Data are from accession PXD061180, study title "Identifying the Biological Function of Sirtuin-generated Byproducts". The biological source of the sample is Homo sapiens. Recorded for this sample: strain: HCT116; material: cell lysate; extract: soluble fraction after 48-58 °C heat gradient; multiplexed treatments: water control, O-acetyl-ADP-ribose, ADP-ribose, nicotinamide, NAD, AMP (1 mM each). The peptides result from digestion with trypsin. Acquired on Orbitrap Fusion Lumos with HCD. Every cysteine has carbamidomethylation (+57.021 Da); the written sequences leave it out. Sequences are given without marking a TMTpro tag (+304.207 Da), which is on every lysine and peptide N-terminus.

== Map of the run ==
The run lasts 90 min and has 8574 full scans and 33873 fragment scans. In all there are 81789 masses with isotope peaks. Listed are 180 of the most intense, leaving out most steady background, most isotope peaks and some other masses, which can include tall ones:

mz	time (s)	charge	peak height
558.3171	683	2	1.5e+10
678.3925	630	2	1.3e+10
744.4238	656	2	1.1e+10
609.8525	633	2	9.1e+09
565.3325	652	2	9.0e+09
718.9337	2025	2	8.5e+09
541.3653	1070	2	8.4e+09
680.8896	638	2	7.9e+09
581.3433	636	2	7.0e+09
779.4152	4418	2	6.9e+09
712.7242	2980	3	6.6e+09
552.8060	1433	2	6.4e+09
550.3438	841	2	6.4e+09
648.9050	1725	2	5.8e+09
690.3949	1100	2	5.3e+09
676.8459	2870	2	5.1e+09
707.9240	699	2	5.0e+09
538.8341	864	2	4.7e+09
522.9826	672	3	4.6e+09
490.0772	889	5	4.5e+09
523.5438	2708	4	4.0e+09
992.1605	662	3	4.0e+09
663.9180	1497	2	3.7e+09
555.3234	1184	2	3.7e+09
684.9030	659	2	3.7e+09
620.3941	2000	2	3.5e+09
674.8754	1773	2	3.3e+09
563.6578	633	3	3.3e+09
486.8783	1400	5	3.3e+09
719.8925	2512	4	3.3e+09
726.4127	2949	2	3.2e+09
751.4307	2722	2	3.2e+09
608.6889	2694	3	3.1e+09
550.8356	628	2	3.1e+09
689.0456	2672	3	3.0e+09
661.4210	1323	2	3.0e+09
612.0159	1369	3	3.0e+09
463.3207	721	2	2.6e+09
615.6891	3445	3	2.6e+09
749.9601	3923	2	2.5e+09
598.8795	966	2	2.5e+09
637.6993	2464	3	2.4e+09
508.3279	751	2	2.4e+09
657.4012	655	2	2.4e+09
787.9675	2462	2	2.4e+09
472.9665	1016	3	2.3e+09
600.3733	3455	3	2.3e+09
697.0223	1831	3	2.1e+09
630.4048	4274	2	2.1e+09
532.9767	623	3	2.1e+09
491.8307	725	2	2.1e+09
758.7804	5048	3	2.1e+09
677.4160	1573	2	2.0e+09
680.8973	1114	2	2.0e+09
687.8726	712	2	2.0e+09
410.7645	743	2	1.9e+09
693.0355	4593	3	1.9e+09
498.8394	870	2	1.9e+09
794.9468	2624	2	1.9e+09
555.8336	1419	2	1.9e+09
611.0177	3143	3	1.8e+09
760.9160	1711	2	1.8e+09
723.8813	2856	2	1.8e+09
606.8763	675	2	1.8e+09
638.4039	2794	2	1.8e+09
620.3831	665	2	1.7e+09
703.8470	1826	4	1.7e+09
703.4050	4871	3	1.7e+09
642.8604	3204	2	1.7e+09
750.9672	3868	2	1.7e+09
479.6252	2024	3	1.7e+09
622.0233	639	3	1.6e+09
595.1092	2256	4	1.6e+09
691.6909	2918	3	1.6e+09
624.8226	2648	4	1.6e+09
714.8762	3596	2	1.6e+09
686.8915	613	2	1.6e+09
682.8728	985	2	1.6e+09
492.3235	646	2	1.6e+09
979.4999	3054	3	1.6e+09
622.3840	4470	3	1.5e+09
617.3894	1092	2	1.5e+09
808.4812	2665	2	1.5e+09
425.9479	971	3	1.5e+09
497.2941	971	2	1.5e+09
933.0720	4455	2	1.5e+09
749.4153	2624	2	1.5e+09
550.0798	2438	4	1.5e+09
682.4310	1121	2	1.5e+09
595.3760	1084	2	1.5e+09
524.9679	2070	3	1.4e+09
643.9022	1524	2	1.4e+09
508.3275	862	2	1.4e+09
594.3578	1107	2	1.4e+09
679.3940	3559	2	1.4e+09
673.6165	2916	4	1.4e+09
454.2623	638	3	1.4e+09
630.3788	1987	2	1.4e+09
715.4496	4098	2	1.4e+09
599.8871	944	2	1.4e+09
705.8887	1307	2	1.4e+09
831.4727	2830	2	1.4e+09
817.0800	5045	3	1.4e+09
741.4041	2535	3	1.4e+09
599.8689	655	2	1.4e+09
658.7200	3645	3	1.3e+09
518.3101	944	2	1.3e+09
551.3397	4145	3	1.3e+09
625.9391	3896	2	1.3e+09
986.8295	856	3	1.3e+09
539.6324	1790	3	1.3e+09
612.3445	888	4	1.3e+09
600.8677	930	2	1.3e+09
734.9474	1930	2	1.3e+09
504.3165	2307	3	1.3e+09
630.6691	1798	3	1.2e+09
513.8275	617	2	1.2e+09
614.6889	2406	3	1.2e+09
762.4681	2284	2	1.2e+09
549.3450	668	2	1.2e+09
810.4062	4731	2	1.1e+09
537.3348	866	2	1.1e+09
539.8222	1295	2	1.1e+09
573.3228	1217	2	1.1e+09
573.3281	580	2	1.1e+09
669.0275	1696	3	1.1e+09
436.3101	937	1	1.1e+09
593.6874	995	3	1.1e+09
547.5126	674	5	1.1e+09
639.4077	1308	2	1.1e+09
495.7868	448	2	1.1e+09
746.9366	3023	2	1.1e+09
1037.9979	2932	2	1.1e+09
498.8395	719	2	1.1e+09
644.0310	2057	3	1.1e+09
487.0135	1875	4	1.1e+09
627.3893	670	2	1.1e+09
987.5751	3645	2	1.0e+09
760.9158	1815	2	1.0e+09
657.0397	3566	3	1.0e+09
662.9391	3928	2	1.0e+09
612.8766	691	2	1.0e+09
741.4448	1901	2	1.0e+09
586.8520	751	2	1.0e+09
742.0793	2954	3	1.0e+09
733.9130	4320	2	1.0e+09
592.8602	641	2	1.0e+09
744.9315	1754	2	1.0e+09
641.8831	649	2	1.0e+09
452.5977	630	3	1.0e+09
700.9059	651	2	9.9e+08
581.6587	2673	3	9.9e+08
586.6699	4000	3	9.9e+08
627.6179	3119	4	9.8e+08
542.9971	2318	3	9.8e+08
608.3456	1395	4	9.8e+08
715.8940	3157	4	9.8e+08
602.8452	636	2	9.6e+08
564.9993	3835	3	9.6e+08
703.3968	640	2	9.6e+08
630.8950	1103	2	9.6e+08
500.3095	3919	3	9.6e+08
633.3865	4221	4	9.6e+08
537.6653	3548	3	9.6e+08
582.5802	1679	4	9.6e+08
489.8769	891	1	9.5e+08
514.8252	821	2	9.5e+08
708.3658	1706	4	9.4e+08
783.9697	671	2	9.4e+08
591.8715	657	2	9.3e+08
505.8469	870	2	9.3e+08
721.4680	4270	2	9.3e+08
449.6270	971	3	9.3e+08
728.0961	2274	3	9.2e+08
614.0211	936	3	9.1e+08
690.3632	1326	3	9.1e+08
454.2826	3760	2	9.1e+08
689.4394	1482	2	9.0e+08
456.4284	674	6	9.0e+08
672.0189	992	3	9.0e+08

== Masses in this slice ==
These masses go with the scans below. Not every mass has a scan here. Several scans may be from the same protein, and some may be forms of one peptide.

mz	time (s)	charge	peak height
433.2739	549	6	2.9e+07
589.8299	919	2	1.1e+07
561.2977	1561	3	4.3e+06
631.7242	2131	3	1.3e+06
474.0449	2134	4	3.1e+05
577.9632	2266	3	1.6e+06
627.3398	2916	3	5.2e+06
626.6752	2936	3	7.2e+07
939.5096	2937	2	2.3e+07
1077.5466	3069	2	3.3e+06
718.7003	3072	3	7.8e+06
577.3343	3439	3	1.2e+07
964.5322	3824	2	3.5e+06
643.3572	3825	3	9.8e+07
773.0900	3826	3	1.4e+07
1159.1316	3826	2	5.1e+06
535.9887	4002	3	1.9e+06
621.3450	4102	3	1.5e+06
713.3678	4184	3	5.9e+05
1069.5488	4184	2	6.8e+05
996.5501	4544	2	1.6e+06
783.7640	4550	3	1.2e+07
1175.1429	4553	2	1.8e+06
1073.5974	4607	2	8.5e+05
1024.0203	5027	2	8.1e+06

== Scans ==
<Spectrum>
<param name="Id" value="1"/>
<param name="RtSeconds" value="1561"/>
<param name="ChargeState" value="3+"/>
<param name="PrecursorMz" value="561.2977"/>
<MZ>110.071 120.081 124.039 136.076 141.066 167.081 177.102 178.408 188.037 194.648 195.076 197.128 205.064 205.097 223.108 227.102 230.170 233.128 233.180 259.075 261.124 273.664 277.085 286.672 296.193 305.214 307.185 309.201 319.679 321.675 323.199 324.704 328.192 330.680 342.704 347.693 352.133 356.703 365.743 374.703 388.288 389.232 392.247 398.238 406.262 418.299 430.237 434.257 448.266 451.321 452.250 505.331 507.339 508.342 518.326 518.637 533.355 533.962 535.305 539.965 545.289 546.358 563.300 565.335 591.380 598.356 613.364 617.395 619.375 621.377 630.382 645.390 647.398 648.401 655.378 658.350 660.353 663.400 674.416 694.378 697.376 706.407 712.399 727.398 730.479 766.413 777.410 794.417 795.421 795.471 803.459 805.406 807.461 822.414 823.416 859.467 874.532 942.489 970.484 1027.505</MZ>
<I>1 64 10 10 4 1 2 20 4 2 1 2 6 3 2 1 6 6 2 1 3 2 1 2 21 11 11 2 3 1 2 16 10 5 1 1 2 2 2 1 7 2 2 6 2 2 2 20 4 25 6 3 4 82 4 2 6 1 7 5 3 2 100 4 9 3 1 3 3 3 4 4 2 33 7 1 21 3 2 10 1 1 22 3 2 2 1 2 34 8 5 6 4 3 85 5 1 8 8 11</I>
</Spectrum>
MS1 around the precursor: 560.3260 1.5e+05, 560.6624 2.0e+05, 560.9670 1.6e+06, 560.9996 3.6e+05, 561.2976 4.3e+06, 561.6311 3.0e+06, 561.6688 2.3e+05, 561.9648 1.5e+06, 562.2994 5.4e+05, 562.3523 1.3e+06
Ions assigned: 451.32 is y1; 508.34 is y2; 655.38 is y3; 328.19 is y3(2+); 712.40 is y4; 356.70 is y4(2+); 859.47 is y5; 430.24 is y5(2+); 434.26 is b1; 563.30 is b2; 660.35 is b3; 823.42 is b4; 970.48 is b5; 1027.51 is b6; 591.38 is y3-CH4SO; 296.19 is y3-CH4SO(2+); 319.68 is y3-NH3(2+); 648.40 is y4-CH4SO; 324.70 is y4-CH4SO(2+); 795.47 is y5-CH4SO; 398.24 is y5-CH4SO(2+); 545.29 is b2-H2O; 805.41 is b4-H2O; 406.26 is a1; 535.31 is a2; 795.42 is a4; 942.49 is a5; 539.97 is p-CH4SO(3+); 177.10 is internal FG-CO; 205.06 is internal GM(+15.99); 205.10 is internal FG; 227.10 is internal EP; 233.13 is internal PY-CO; 261.12 is internal PY; 352.13 is internal FGM(+15.99); 120.08 is immonium F; 136.08 is immonium Y; 305.21 is intact tag
Leading candidate: EEPYFGM(+15.99)GK (0.99)

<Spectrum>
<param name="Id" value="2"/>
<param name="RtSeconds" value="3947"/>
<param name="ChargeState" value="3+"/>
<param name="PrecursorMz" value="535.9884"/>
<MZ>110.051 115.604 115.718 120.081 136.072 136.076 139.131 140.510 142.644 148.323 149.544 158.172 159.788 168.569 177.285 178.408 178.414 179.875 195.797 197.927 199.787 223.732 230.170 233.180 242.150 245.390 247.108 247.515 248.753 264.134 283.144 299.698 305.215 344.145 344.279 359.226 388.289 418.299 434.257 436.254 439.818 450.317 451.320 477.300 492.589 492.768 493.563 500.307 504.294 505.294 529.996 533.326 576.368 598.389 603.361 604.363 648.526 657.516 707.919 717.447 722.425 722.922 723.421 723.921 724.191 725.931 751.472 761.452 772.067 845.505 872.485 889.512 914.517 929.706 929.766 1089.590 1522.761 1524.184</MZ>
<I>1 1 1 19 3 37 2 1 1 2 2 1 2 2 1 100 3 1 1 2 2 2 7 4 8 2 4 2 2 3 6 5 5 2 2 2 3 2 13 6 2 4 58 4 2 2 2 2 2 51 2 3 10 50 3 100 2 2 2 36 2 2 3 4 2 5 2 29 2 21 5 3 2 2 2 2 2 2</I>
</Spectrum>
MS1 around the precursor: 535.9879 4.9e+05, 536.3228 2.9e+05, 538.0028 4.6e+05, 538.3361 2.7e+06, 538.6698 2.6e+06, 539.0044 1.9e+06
Ions assigned: 451.32 is y1; 598.39 is y2; 299.70 is y2(2+); 761.45 is y3; 889.51 is y4; 434.26 is b1; 505.29 is b2; 604.36 is b3; 717.45 is b4; 845.51 is b5; 872.49 is y4-NH3; 477.30 is a2; 576.37 is a3; 242.15 is internal LQ; 120.08 is immonium F; 136.08 is immonium Y; 305.22 is intact tag
Leading candidate: EAVLQYFK (0.99)

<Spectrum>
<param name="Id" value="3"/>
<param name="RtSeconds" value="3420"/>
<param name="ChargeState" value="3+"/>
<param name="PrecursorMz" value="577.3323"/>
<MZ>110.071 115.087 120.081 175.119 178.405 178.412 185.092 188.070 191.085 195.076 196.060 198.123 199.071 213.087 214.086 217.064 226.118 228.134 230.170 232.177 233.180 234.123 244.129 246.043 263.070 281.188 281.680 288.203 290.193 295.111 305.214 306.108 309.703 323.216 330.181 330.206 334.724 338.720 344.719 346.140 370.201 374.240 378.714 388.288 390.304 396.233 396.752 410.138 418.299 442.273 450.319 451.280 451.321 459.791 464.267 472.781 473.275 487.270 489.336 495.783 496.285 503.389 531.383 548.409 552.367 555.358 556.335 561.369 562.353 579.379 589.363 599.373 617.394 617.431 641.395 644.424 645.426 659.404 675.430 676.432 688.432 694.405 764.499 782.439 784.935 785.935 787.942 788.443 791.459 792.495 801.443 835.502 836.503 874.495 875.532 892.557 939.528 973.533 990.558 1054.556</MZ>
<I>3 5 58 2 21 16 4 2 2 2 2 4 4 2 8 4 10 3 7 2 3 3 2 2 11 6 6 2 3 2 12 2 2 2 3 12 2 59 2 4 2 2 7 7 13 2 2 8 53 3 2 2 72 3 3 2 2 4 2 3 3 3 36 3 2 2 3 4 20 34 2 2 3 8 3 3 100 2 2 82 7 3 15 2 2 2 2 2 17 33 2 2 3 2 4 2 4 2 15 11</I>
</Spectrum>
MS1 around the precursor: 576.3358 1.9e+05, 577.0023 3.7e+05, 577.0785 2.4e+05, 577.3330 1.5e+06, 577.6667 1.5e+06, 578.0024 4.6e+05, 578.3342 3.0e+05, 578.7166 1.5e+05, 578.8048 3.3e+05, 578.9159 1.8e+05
Ions assigned: 451.32 is y1; 579.38 is y2; 290.19 is y2(2+); 676.43 is y3; 338.72 is y3(2+); 791.46 is y4; 396.23 is y4(2+); 418.30 is b1; 531.38 is b2; 645.43 is b3; 792.50 is b4; 939.53 is b5; 1054.56 is b6; 561.37 is y2-H2O; 562.35 is y2-NH3; 281.68 is y2-NH3(2+); 659.40 is y3-NH3; 330.21 is y3-NH3(2+); 874.50 is y5-CH4SO; 875.53 is b5-CH4SO; 990.56 is b6-CH4SO; 390.30 is a1; 503.39 is a2; 617.43 is a3; 764.50 is a4; 185.09 is internal DP-CO; 198.12 is internal PQ-CO; 213.09 is internal DP; 226.12 is internal PQ; 228.13 is internal LN; 263.07 is internal M(+15.99)D; 295.11 is internal FM(+15.99); 410.14 is internal FM(+15.99)D; 120.08 is immonium F; 305.21 is intact tag
Leading candidate: LLNFM(+15.99)DPQK (0.99)

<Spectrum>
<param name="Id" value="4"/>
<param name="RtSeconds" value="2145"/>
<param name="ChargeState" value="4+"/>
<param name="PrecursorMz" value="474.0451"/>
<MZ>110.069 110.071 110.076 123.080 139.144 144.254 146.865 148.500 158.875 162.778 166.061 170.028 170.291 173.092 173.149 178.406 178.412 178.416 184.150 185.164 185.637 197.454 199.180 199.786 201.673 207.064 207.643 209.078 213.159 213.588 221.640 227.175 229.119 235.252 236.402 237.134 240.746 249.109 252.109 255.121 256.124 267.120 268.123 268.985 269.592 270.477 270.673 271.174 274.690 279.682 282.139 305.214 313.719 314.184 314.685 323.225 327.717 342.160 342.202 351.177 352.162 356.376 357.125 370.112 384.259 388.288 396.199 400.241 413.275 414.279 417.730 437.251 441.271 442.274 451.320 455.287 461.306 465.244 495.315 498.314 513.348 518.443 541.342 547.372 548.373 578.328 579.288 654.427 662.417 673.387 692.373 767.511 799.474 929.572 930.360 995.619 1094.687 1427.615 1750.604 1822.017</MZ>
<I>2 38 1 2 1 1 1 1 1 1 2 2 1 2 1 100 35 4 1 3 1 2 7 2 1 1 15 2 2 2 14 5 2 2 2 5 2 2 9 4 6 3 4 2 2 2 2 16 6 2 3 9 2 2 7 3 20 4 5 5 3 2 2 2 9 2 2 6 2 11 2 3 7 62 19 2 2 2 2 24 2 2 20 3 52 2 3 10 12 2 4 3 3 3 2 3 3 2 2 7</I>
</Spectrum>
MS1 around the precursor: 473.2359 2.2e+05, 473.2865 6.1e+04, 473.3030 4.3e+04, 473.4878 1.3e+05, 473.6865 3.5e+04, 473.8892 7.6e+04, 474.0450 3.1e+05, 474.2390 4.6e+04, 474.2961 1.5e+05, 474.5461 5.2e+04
Ions assigned: 451.32 is y1; 548.37 is y2; 274.69 is y2(2+); 662.42 is y3; 799.47 is y4; 400.24 is y4(2+); 442.27 is b1; 221.64 is b1(2+); 541.34 is b2; 271.17 is b2(2+); 654.43 is b3; 327.72 is b3(2+); 767.51 is b4; 384.26 is b4(2+); 995.62 is b6; 498.31 is b6(2+); 1094.69 is b7; 414.28 is a1; 513.35 is a2; 185.16 is internal VL-CO; 199.18 is internal LL-CO; 213.16 is internal VL; 227.18 is internal LL; 229.12 is internal ID; 237.13 is internal VH; 252.11 is internal HN; 342.20 is internal LID; 351.18 is internal VHN; 352.16 is internal DVH; 441.27 is internal LIDV; 455.29 is internal LLID; 465.24 is internal IDVH; 110.07 is immonium H; 305.21 is intact tag
Leading candidate: HVLLIDVHNPK (0.99)

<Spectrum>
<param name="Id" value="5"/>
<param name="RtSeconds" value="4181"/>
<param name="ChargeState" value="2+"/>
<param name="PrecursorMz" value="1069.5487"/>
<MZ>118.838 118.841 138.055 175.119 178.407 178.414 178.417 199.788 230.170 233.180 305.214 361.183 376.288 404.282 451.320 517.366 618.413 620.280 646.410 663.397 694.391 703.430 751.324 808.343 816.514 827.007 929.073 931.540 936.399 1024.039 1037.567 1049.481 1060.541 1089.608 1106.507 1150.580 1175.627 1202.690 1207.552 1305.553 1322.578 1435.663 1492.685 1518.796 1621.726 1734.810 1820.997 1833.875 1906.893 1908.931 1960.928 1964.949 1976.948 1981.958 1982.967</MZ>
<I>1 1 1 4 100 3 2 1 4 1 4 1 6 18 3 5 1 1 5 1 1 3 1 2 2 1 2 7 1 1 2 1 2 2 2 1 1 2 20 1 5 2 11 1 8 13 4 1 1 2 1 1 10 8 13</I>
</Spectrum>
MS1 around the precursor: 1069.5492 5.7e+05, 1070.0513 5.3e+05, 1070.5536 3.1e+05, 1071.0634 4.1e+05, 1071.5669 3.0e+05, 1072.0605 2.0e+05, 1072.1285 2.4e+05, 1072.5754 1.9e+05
Ions assigned: 175.12 is y1; 361.18 is y3; 620.28 is y5; 751.32 is y6; 808.34 is y7; 936.40 is y8; 1049.48 is y9; 1106.51 is y10; 1207.55 is y11; 1322.58 is y12; 1435.66 is y13; 1492.69 is y14; 1621.73 is y15; 1734.81 is y16; 404.28 is b1; 517.37 is b2; 646.41 is b3; 703.43 is b4; 816.51 is b5; 931.54 is b6; 1089.61 is b8; 1202.69 is b9; 1305.55 is y12-NH3; 376.29 is a1; 618.41 is a3; 1060.54 is p-H2O(2+); 305.21 is intact tag
Leading candidate: VIEGLDTGLQGMCVGER (0.99)

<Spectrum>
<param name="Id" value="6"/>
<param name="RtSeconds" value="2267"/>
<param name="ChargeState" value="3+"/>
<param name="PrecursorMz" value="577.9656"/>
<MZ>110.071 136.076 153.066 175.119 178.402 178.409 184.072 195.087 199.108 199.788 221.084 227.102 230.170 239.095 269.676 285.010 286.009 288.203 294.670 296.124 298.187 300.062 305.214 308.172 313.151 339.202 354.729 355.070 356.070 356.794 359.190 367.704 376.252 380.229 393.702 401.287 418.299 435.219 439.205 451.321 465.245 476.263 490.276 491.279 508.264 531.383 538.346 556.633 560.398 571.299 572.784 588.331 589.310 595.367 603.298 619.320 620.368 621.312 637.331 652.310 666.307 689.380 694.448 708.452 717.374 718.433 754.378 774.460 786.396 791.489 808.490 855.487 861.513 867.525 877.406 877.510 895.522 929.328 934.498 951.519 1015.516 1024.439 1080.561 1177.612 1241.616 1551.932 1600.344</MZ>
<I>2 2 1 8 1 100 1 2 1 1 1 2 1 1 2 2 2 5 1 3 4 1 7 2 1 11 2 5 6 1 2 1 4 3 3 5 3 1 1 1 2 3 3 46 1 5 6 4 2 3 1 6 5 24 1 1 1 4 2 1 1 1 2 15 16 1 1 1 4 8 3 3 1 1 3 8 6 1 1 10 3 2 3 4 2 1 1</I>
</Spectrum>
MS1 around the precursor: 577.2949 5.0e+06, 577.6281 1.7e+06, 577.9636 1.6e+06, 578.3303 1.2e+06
Ions assigned: 175.12 is y1; 288.20 is y2; 401.29 is y3; 538.35 is y4; 269.68 is y4(2+); 595.37 is y5; 298.19 is y5(2+); 708.45 is y6; 354.73 is y6(2+); 855.49 is y7; 1015.52 is y8; 508.26 is y8(2+); 572.78 is y9(2+); 1241.62 is y10; 621.31 is y10(2+); 376.25 is b1; 491.28 is b2; 588.33 is b3; 717.37 is b4; 877.41 is b5; 1024.44 is b6; 666.31 is b9(2+); 791.49 is y7-CH4SO; 951.52 is y8-CH4SO; 476.26 is y8-CH4SO(2+); 1080.56 is y9-CH4SO; 1177.61 is y10-CH4SO; 589.31 is y10-CH4SO(2+); 689.38 is a4; 556.63 is p-CH4SO(3+); 308.17 is internal LGH; 110.07 is immonium H; 305.21 is intact tag
Leading candidate: ADPECM(+15.99)LGHLLR (0.99)

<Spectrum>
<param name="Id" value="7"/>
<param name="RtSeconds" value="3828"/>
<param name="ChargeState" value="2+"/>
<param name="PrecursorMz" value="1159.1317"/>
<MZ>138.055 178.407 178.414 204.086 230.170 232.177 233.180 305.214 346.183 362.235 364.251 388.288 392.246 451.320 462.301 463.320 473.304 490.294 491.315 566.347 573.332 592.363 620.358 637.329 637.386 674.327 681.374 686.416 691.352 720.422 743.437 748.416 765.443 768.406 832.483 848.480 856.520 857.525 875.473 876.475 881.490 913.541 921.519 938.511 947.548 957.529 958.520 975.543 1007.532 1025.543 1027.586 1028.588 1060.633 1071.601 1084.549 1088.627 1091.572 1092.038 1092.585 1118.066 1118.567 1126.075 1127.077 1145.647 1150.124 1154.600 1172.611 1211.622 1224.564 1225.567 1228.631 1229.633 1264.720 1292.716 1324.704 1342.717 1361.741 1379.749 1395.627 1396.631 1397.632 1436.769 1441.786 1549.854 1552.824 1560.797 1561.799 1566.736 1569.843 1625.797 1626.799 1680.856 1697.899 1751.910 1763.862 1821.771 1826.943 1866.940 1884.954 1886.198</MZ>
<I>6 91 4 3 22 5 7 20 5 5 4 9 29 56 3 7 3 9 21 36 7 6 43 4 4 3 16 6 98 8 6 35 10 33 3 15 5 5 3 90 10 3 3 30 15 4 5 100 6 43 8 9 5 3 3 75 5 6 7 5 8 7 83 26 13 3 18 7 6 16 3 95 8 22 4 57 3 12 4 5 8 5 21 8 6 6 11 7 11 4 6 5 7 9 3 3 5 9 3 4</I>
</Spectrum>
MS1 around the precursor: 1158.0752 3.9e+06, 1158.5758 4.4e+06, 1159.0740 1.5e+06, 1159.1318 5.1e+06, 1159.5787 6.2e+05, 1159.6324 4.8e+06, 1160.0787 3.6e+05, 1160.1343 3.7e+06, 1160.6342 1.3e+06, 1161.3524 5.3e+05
Ions assigned: 451.32 is y1; 566.35 is y2; 681.37 is y3; 768.41 is y4; 881.49 is y5; 938.51 is y6; 1025.54 is y7; 1172.61 is y8; 1229.63 is y9; 1342.72 is y10; 1441.79 is y11; 1569.84 is y12; 1697.90 is y13; 1826.94 is y14; 392.25 is b1; 491.32 is b2; 620.36 is b3; 748.42 is b4; 876.48 is b5; 975.54 is b6; 1088.63 is b7; 1145.65 is b8; 1292.72 is b9; 1379.75 is b10; 1436.77 is b11; 1549.85 is b12; 1751.91 is b14; 1866.94 is b15; 1007.53 is y7-H2O; 1154.60 is y8-H2O; 1211.62 is y9-H2O; 1324.70 is y10-H2O; 1552.82 is y12-NH3; 473.30 is b2-H2O; 957.53 is b6-H2O; 958.52 is b6-NH3; 1071.60 is b7-NH3; 1361.74 is b10-H2O; 364.25 is a1; 463.32 is a2; 592.36 is a3; 720.42 is a4; 848.48 is a5; 947.55 is a6; 1060.63 is a7; 1264.72 is a9; 1150.12 is p-H2O(2+); 305.21 is intact tag
Leading candidate: SVEQQVIGFSGLSDDK (0.99)
Likely co-fragmented peptide: GQM(+15.99)LGLGNPSFSDPFTGGGR, 2+, precursor 1158.07. Ions: 346.18 is y4; 490.29 is b2; 637.33 is b3; 691.35 is y7; 1224.56 is y12; 1395.63 is y14

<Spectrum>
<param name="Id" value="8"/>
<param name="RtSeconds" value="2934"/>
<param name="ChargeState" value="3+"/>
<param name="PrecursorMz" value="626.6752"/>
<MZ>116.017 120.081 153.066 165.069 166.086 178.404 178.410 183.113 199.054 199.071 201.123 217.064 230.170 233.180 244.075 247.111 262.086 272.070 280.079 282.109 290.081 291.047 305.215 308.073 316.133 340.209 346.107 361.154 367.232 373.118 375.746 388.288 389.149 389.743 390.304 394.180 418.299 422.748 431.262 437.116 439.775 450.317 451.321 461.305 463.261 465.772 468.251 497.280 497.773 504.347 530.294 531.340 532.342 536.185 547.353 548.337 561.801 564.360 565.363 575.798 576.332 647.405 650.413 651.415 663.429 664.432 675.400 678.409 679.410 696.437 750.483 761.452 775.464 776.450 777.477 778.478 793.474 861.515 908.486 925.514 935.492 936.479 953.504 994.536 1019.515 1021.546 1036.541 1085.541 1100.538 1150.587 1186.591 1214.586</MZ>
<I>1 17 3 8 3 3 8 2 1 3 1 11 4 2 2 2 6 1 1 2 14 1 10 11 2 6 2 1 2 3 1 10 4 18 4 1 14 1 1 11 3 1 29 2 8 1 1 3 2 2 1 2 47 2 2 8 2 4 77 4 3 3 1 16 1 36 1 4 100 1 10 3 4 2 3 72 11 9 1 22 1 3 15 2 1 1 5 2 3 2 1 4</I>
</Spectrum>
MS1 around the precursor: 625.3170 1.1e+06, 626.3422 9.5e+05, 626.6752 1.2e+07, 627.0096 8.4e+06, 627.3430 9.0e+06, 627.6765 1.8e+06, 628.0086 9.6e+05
Ions assigned: 451.32 is y1; 565.36 is y2; 664.43 is y3; 793.47 is y4; 953.50 is y5; 1100.54 is y6; 418.30 is b1; 532.34 is b2; 679.41 is b3; 778.48 is b4; 925.51 is b5; 1085.54 is b6; 1214.59 is b7; 547.35 is y2-H2O; 548.34 is y2-NH3; 647.41 is y3-NH3; 775.46 is y4-H2O; 776.45 is y4-NH3; 935.49 is y5-H2O; 936.48 is y5-NH3; 468.25 is y5-H2O(2+); 1036.54 is y6-CH4SO; 761.45 is b4-NH3; 861.52 is b5-CH4SO; 908.49 is b5-NH3; 1021.55 is b6-CH4SO; 1150.59 is b7-CH4SO; 390.30 is a1; 504.35 is a2; 651.42 is a3; 750.48 is a4; 1186.59 is a7; 247.11 is internal VM(+15.99); 262.09 is internal CE-CO; 272.07 is internal CE-H2O; 280.08 is internal M(+15.99)C-CO; 290.08 is internal CE; 308.07 is internal M(+15.99)C; 389.15 is internal CEV; 394.18 is internal FVM(+15.99); 437.12 is internal M(+15.99)CE; 536.19 is internal VM(+15.99)CE; 120.08 is immonium F; 305.22 is intact tag
Leading candidate: INFVM(+15.99)CEVNK (0.99)

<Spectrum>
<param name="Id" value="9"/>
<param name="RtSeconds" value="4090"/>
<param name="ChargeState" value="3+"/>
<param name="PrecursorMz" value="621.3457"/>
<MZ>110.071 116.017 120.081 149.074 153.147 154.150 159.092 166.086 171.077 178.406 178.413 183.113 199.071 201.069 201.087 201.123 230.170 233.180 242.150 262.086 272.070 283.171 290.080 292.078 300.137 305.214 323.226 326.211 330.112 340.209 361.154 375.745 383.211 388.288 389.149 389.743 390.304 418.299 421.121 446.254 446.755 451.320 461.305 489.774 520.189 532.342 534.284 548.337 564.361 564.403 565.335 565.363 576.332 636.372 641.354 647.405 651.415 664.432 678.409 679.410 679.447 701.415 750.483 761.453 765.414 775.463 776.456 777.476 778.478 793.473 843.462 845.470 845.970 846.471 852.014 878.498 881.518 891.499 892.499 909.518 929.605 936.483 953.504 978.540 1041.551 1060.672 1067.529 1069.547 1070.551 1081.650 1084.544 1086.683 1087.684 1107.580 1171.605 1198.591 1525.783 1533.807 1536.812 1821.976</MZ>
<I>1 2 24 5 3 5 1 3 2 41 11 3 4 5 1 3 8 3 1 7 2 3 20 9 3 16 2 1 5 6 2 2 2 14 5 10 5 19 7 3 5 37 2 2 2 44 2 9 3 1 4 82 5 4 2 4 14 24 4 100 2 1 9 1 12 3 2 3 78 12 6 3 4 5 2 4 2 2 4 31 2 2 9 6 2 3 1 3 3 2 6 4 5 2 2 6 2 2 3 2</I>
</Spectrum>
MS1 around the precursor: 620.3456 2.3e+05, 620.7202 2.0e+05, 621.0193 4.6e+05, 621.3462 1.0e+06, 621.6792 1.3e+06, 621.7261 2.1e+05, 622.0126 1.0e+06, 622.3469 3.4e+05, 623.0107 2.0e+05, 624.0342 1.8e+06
Against scan 8, the neutral mass is about 15.99 Da lighter. Recurring here: that scan's b2, b3, b4, y1, y2, y3, y4 and y5. Shifted by that mass: that scan's b5 to 909.52, b6 to 1069.55, b7 to 1198.59, y6 to 1084.54.
Ions assigned: 451.32 is y1; 565.36 is y2; 664.43 is y3; 793.47 is y4; 953.50 is y5; 1084.54 is y6; 418.30 is b1; 532.34 is b2; 679.41 is b3; 778.48 is b4; 909.52 is b5; 1069.55 is b6; 1198.59 is b7; 548.34 is y2-NH3; 647.41 is y3-NH3; 775.46 is y4-H2O; 936.48 is y5-NH3; 761.45 is b4-NH3; 892.50 is b5-NH3; 390.30 is a1; 651.42 is a3; 750.48 is a4; 881.52 is a5; 1041.55 is a6; 262.09 is internal CE-CO; 272.07 is internal CE-H2O; 290.08 is internal CE; 292.08 is internal MC; 389.15 is internal CEV; 421.12 is internal MCE; 520.19 is internal VMCE; 120.08 is immonium F; 305.21 is intact tag; 1070.55 is b6 13C
Leading candidate: INFVMCEVNK (0.99)

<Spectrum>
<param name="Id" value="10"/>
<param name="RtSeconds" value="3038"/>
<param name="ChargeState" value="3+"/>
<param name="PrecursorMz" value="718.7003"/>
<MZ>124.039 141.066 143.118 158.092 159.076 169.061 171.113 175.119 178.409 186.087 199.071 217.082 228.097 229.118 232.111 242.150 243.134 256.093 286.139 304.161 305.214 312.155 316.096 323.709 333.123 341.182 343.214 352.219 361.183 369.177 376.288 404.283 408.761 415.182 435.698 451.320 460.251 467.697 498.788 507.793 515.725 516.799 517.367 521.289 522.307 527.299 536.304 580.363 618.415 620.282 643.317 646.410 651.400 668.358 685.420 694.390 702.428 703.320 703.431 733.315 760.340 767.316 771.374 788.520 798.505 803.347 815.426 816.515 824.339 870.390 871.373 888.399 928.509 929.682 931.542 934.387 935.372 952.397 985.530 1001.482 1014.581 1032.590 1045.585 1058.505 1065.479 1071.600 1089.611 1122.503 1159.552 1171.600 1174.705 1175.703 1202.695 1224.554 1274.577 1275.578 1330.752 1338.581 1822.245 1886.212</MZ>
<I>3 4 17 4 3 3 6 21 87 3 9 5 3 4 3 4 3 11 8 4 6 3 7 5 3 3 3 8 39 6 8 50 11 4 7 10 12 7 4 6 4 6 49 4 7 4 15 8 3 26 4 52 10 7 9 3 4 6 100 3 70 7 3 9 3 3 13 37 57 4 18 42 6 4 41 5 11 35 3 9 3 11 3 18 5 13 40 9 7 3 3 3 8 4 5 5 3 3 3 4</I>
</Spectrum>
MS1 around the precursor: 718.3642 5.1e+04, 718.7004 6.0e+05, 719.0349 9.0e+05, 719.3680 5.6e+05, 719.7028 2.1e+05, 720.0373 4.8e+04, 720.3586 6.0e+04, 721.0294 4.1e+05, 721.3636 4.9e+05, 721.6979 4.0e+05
Compared with scan 5, this peptide measures about 16.00 Da heavier. The peaks in common include that scan's b4, b5, b6, b8, b9, y1, y3 and y5. Shifted by that mass: that scan's y6 to 767.32, y7 to 824.34, y8 to 952.40, y9 to 1065.48, y10 to 1122.50.
Ions assigned: 175.12 is y1; 304.16 is y2; 361.18 is y3; 460.25 is y4; 620.28 is y5; 767.32 is y6; 824.34 is y7; 952.40 is y8; 1065.48 is y9; 1122.50 is y10; 1338.58 is y12; 404.28 is b1; 517.37 is b2; 646.41 is b3; 703.43 is b4; 816.52 is b5; 931.54 is b6; 1032.59 is b7; 1089.61 is b8; 1202.70 is b9; 1330.75 is b10; 158.09 is y1-NH3; 703.32 is y6-CH4SO; 760.34 is y7-CH4SO; 888.40 is y8-CH4SO; 934.39 is y8-H2O; 935.37 is y8-NH3; 467.70 is y8-H2O(2+); 1001.48 is y9-CH4SO; 1058.51 is y10-CH4SO; 1159.55 is y11-CH4SO; 1274.58 is y12-CH4SO; 685.42 is b4-H2O; 798.51 is b5-H2O; 1014.58 is b7-H2O; 1071.60 is b8-H2O; 376.29 is a1; 618.42 is a3; 788.52 is a5; 1174.71 is a9; 141.07 is internal TG-H2O; 143.12 is internal GL-CO; 159.08 is internal TG; 171.11 is internal GL; 186.09 is internal QG; 199.07 is internal DT-H2O; 217.08 is internal DT; 229.12 is internal LD; 242.15 is internal LQ; 243.13 is internal IE; 286.14 is internal GLD; 333.12 is internal QGM(+15.99); 415.18 is internal EGLD; 305.21 is intact tag; 1175.70 is a9 13C; 1275.58 is y12-CH4SO 13C
Leading candidate: VIEGLDTGLQGM(+15.99)CVGER (0.99)

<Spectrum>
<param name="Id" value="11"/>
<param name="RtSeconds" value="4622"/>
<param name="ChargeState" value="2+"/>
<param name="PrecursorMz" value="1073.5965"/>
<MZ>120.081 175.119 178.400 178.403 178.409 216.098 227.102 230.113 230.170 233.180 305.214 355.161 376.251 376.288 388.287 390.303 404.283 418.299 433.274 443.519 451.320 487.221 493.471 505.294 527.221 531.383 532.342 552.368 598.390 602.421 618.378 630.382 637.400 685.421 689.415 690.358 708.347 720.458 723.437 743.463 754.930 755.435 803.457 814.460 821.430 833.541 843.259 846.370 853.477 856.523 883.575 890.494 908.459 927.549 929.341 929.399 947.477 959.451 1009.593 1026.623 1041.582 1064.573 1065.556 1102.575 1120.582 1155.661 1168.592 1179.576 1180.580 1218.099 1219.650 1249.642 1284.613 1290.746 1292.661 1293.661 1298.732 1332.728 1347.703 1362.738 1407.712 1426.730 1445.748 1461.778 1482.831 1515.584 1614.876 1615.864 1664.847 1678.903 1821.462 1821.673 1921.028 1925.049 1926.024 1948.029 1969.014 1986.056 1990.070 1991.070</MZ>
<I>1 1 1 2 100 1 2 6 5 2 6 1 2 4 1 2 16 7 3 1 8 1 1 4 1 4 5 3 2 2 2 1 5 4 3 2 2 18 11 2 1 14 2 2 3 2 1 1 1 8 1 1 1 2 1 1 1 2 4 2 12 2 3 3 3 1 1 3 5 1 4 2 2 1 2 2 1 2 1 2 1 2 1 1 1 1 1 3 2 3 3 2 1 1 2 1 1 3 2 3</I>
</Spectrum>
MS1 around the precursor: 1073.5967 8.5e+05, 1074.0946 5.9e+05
Ions assigned: 451.32 is y1; 598.39 is y2; 685.42 is y3; 814.46 is y4; 927.55 is y5; 1026.62 is y6; 1155.66 is y7; 376.25 is b1; 505.29 is b2; 618.38 is b3; 689.42 is b4; 803.46 is b5; 890.49 is b6; 1120.58 is b8; 1219.65 is b9; 1332.73 is b10; 1461.78 is b11; 1009.59 is y6-NH3; 1102.58 is b8-H2O; 120.08 is immonium F; 305.21 is intact tag
Leading candidate: AELANSTEVLESFK (0.90)

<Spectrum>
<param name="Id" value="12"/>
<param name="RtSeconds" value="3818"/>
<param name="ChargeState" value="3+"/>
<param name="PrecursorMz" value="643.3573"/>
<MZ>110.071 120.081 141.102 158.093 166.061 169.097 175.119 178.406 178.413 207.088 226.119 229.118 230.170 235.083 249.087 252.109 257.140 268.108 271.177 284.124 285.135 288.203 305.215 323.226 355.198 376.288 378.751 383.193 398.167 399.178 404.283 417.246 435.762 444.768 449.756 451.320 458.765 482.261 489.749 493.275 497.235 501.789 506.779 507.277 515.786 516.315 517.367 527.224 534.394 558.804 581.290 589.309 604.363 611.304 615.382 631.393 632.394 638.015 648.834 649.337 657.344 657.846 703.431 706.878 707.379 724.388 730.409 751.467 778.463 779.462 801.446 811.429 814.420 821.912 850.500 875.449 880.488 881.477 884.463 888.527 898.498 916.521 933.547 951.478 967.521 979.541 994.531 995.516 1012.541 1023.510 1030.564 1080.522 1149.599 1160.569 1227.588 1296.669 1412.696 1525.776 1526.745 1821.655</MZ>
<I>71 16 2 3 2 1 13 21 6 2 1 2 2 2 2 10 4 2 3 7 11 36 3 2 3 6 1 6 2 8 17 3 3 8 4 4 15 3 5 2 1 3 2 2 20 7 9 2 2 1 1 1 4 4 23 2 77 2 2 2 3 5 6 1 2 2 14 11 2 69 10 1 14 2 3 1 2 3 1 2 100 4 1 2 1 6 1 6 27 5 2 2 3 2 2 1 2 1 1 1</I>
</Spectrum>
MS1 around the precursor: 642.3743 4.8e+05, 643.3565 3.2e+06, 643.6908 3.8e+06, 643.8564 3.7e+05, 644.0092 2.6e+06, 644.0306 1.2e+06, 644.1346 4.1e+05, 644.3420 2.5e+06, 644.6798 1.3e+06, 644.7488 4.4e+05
Ions assigned: 175.12 is y1; 288.20 is y2; 417.25 is y3; 516.32 is y4; 615.38 is y5; 730.41 is y6; 801.45 is y7; 898.50 is y8; 449.76 is y8(2+); 1012.54 is y9; 506.78 is y9(2+); 1149.60 is y10; 1296.67 is y11; 648.83 is y11(2+); 404.28 is b1; 517.37 is b2; 632.39 is b3; 779.46 is b4; 916.52 is b5; 458.77 is b5(2+); 1030.56 is b6; 515.79 is b6(2+); 657.34 is b9(2+); 706.88 is b10(2+); 158.09 is y1-NH3; 271.18 is y2-NH3; 880.49 is y8-H2O; 881.48 is y8-NH3; 994.53 is y9-H2O; 995.52 is y9-NH3; 507.28 is b6-NH3(2+); 376.29 is a1; 751.47 is a4; 888.53 is a5; 141.10 is internal PA-CO; 169.10 is internal PA; 229.12 is internal ID; 252.11 is internal HN; 257.14 is internal FH-CO; 284.12 is internal PAD; 285.14 is internal FH; 383.19 is internal PADV; 398.17 is internal NPAD; 399.18 is internal FHN; 482.26 is internal PADVV; 611.30 is internal PADVVE; 110.07 is immonium H; 120.08 is immonium F; 305.22 is intact tag; 649.34 is y11(2+) 13C; 657.85 is b9(2+) 13C; 707.38 is b10(2+) 13C
Leading candidate: VIDFHNPADVVEIR (0.99)

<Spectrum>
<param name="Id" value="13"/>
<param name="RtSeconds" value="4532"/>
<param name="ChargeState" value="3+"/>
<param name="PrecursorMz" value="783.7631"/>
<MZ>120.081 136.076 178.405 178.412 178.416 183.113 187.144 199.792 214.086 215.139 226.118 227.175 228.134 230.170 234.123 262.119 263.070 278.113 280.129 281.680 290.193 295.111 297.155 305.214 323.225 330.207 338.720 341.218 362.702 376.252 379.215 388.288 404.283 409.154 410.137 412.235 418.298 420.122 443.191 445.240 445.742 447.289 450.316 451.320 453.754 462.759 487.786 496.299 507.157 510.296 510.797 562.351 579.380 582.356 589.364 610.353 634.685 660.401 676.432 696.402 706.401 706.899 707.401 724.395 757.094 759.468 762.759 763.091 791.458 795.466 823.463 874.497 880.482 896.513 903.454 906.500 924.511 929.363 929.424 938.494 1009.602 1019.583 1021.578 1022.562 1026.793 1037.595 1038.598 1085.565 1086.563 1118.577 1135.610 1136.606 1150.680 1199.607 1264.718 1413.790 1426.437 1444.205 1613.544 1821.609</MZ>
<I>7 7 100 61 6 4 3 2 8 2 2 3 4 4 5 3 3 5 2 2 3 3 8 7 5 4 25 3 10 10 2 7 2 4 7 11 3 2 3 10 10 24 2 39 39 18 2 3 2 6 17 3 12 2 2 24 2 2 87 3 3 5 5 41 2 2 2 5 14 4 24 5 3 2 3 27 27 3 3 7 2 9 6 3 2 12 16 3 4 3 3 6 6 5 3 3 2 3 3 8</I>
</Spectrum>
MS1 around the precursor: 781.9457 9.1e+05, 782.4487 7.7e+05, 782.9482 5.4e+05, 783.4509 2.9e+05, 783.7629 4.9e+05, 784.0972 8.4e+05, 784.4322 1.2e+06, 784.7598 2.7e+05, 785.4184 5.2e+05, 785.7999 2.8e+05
Against scan 3, this peptide measures about 619.29 Da heavier. Shared peaks include that scan's y1, y2, y2(2+), y3, y3(2+) and y4. Moved by the same mass: that scan's b1 to 1037.60 (b7 here), b2 to 1150.68 (b8 here), b3 to 1264.72 (b9 here).
Ions assigned: 451.32 is y1; 579.38 is y2; 290.19 is y2(2+); 676.43 is y3; 338.72 is y3(2+); 791.46 is y4; 938.49 is y5; 1085.57 is y6; 1199.61 is y7; 376.25 is b1; 447.29 is b2; 610.35 is b3; 724.40 is b4; 823.46 is b5; 924.51 is b6; 1037.60 is b7; 1150.68 is b8; 1264.72 is b9; 562.35 is y2-NH3; 281.68 is y2-NH3(2+); 330.21 is y3-NH3(2+); 874.50 is y5-CH4SO; 1135.61 is y7-CH4SO; 906.50 is b6-H2O; 1019.58 is b7-H2O; 582.36 is a3; 696.40 is a4; 795.47 is a5; 896.51 is a6; 1009.60 is a7; 187.14 is internal TL-CO; 215.14 is internal TL; 226.12 is internal PQ; 227.18 is internal LL; 228.13 is internal LN; 234.12 is internal NF-CO; 262.12 is internal NF; 263.07 is internal M(+15.99)D; 278.11 is internal YN; 295.11 is internal FM(+15.99); 341.22 is internal LLN; 409.15 is internal NFM(+15.99); 410.14 is internal FM(+15.99)D; 120.08 is immonium F; 136.08 is immonium Y; 305.21 is intact tag; 1038.60 is b7 13C
Leading candidate: AAYNVTLLNFM(+15.99)DPQK (0.99)

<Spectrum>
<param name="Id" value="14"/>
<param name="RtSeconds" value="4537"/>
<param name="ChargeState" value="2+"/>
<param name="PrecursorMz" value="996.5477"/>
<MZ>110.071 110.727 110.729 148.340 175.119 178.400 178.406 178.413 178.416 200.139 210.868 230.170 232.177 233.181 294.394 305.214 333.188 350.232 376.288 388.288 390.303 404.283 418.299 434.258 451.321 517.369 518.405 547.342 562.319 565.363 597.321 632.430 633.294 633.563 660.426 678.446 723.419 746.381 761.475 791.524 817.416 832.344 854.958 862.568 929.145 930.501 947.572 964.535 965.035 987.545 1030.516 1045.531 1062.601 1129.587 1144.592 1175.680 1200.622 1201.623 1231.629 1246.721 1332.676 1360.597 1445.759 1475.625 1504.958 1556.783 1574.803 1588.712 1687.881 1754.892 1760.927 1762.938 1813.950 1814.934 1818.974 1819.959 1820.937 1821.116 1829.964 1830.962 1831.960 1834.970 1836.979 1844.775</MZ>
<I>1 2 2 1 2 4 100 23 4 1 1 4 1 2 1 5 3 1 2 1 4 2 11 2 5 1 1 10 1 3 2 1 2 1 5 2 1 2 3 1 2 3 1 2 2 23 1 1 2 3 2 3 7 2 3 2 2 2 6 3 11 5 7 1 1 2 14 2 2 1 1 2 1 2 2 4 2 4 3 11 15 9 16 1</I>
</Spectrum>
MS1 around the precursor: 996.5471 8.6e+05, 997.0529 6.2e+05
Ions assigned: 175.12 is y1; 333.19 is y3; 633.29 is y6; 746.38 is y7; 817.42 is y8; 930.50 is y9; 1045.53 is y10; 1144.59 is y11; 1231.63 is y12; 1332.68 is y13; 1445.76 is y14; 1574.80 is y15; 418.30 is b1; 547.34 is b2; 660.43 is b3; 761.48 is b4; 947.57 is b6; 1062.60 is b7; 1175.68 is b8; 1246.72 is b9; 1556.78 is y15-H2O; 390.30 is a1; 632.43 is a3; 987.55 is p-H2O(2+); 305.21 is intact tag
Leading candidate: IEITSVDLALGNETGR (0.99)

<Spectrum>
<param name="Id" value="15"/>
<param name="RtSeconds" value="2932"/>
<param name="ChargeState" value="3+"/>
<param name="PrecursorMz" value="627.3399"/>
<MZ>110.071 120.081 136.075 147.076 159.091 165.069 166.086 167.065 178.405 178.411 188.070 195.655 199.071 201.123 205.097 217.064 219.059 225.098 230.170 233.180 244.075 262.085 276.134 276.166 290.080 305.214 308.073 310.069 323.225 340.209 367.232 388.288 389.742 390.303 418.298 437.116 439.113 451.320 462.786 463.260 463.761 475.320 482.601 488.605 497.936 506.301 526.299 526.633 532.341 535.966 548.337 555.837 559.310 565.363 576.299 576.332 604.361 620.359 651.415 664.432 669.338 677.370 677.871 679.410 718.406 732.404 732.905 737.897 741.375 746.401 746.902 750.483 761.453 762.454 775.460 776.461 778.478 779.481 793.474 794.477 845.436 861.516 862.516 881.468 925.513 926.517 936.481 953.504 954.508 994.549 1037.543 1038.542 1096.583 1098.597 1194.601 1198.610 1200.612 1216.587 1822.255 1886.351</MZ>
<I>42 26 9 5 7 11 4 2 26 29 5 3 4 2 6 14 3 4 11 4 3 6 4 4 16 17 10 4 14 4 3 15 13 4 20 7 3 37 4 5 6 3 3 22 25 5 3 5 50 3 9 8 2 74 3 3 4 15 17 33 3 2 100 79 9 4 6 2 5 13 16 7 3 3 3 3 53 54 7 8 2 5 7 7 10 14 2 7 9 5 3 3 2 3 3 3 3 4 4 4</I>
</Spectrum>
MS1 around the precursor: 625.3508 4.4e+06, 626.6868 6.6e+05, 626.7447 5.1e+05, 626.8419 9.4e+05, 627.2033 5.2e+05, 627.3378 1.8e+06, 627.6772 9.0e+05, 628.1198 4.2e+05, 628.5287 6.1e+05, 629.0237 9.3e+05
Ions assigned: 451.32 is y1; 565.36 is y2; 664.43 is y3; 793.47 is y4; 953.50 is y5; 418.30 is b1; 532.34 is b2; 679.41 is b3; 778.48 is b4; 925.51 is b5; 548.34 is y2-NH3; 775.46 is y4-H2O; 936.48 is y5-NH3; 761.45 is b4-NH3; 861.52 is b5-CH4SO; 390.30 is a1; 651.42 is a3; 750.48 is a4; 437.12 is internal M(+15.99)CE; 120.08 is immonium F; 305.21 is intact tag; 762.45 is b4-NH3 13C; 776.46 is y4-H2O 13C; 779.48 is b4 13C; 794.48 is y4 13C; 862.52 is b5-CH4SO 13C; 926.52 is b5 13C; 954.51 is y5 13C
Leading candidate: INFVM(+15.99)CEVNK picked at isotope +2 (0.90)

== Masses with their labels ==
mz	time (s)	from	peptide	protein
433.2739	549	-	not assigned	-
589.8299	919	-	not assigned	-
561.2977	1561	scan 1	EEPYFGM(+15.99)GK	FTO
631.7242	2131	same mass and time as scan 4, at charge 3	HVLLIDVHNPK	FKBP10
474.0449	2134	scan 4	HVLLIDVHNPK	FKBP10
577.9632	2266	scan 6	ADPECM(+15.99)LGHLLR	DCAF1
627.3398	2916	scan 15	INFVM(+15.99)CEVNK picked at isotope +2	BAG5
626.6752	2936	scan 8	INFVM(+15.99)CEVNK	BAG5
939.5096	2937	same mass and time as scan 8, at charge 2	INFVM(+15.99)CEVNK	BAG5
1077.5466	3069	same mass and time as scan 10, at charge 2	VIEGLDTGLQGM(+15.99)CVGER	FKBP10
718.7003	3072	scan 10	VIEGLDTGLQGM(+15.99)CVGER	FKBP10
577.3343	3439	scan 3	LLNFM(+15.99)DPQK	FTO
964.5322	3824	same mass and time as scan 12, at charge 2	VIDFHNPADVVEIR	FKBP10
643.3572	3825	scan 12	VIDFHNPADVVEIR	FKBP10
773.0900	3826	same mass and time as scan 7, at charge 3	SVEQQVIGFSGLSDDK	BAG5
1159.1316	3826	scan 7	SVEQQVIGFSGLSDDK	BAG5
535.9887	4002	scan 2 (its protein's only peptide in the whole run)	EAVLQYFK	TRIM59 (or a close relative) (rests on one peptide)
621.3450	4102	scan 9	INFVMCEVNK	BAG5
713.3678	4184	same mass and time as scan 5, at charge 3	VIEGLDTGLQGMCVGER	FKBP10
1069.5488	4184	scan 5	VIEGLDTGLQGMCVGER	FKBP10
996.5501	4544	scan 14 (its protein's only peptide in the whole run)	IEITSVDLALGNETGR	TRAPPC11 (rests on one peptide)
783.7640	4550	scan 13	AAYNVTLLNFM(+15.99)DPQK	FTO
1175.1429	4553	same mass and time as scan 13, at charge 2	AAYNVTLLNFM(+15.99)DPQK	FTO
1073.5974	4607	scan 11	AELANSTEVLESFK	INTS10
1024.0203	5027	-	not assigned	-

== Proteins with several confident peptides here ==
- Scans 1, 3 and 13: 3 peptides of Alpha-ketoglutarate-dependent dioxygenase FTO (FTO, Q9C0B1). These scans cover residues 197-211 and 217-225 of its 505 residues.
- Scans 4, 5, 10 and 12: 3 peptides of Peptidyl-prolyl cis-trans isomerase FKBP10 (FKBP10, Q96AY3). These scans cover residues 255-265, 370-383 and 435-451 of its 582 residues.
- Scans 7, 8, 9 and 15: 2 peptides of BAG family molecular chaperone regulator 5 (BAG5, Q9UL15). These scans cover residues 22-37 and 186-195 of its 447 residues.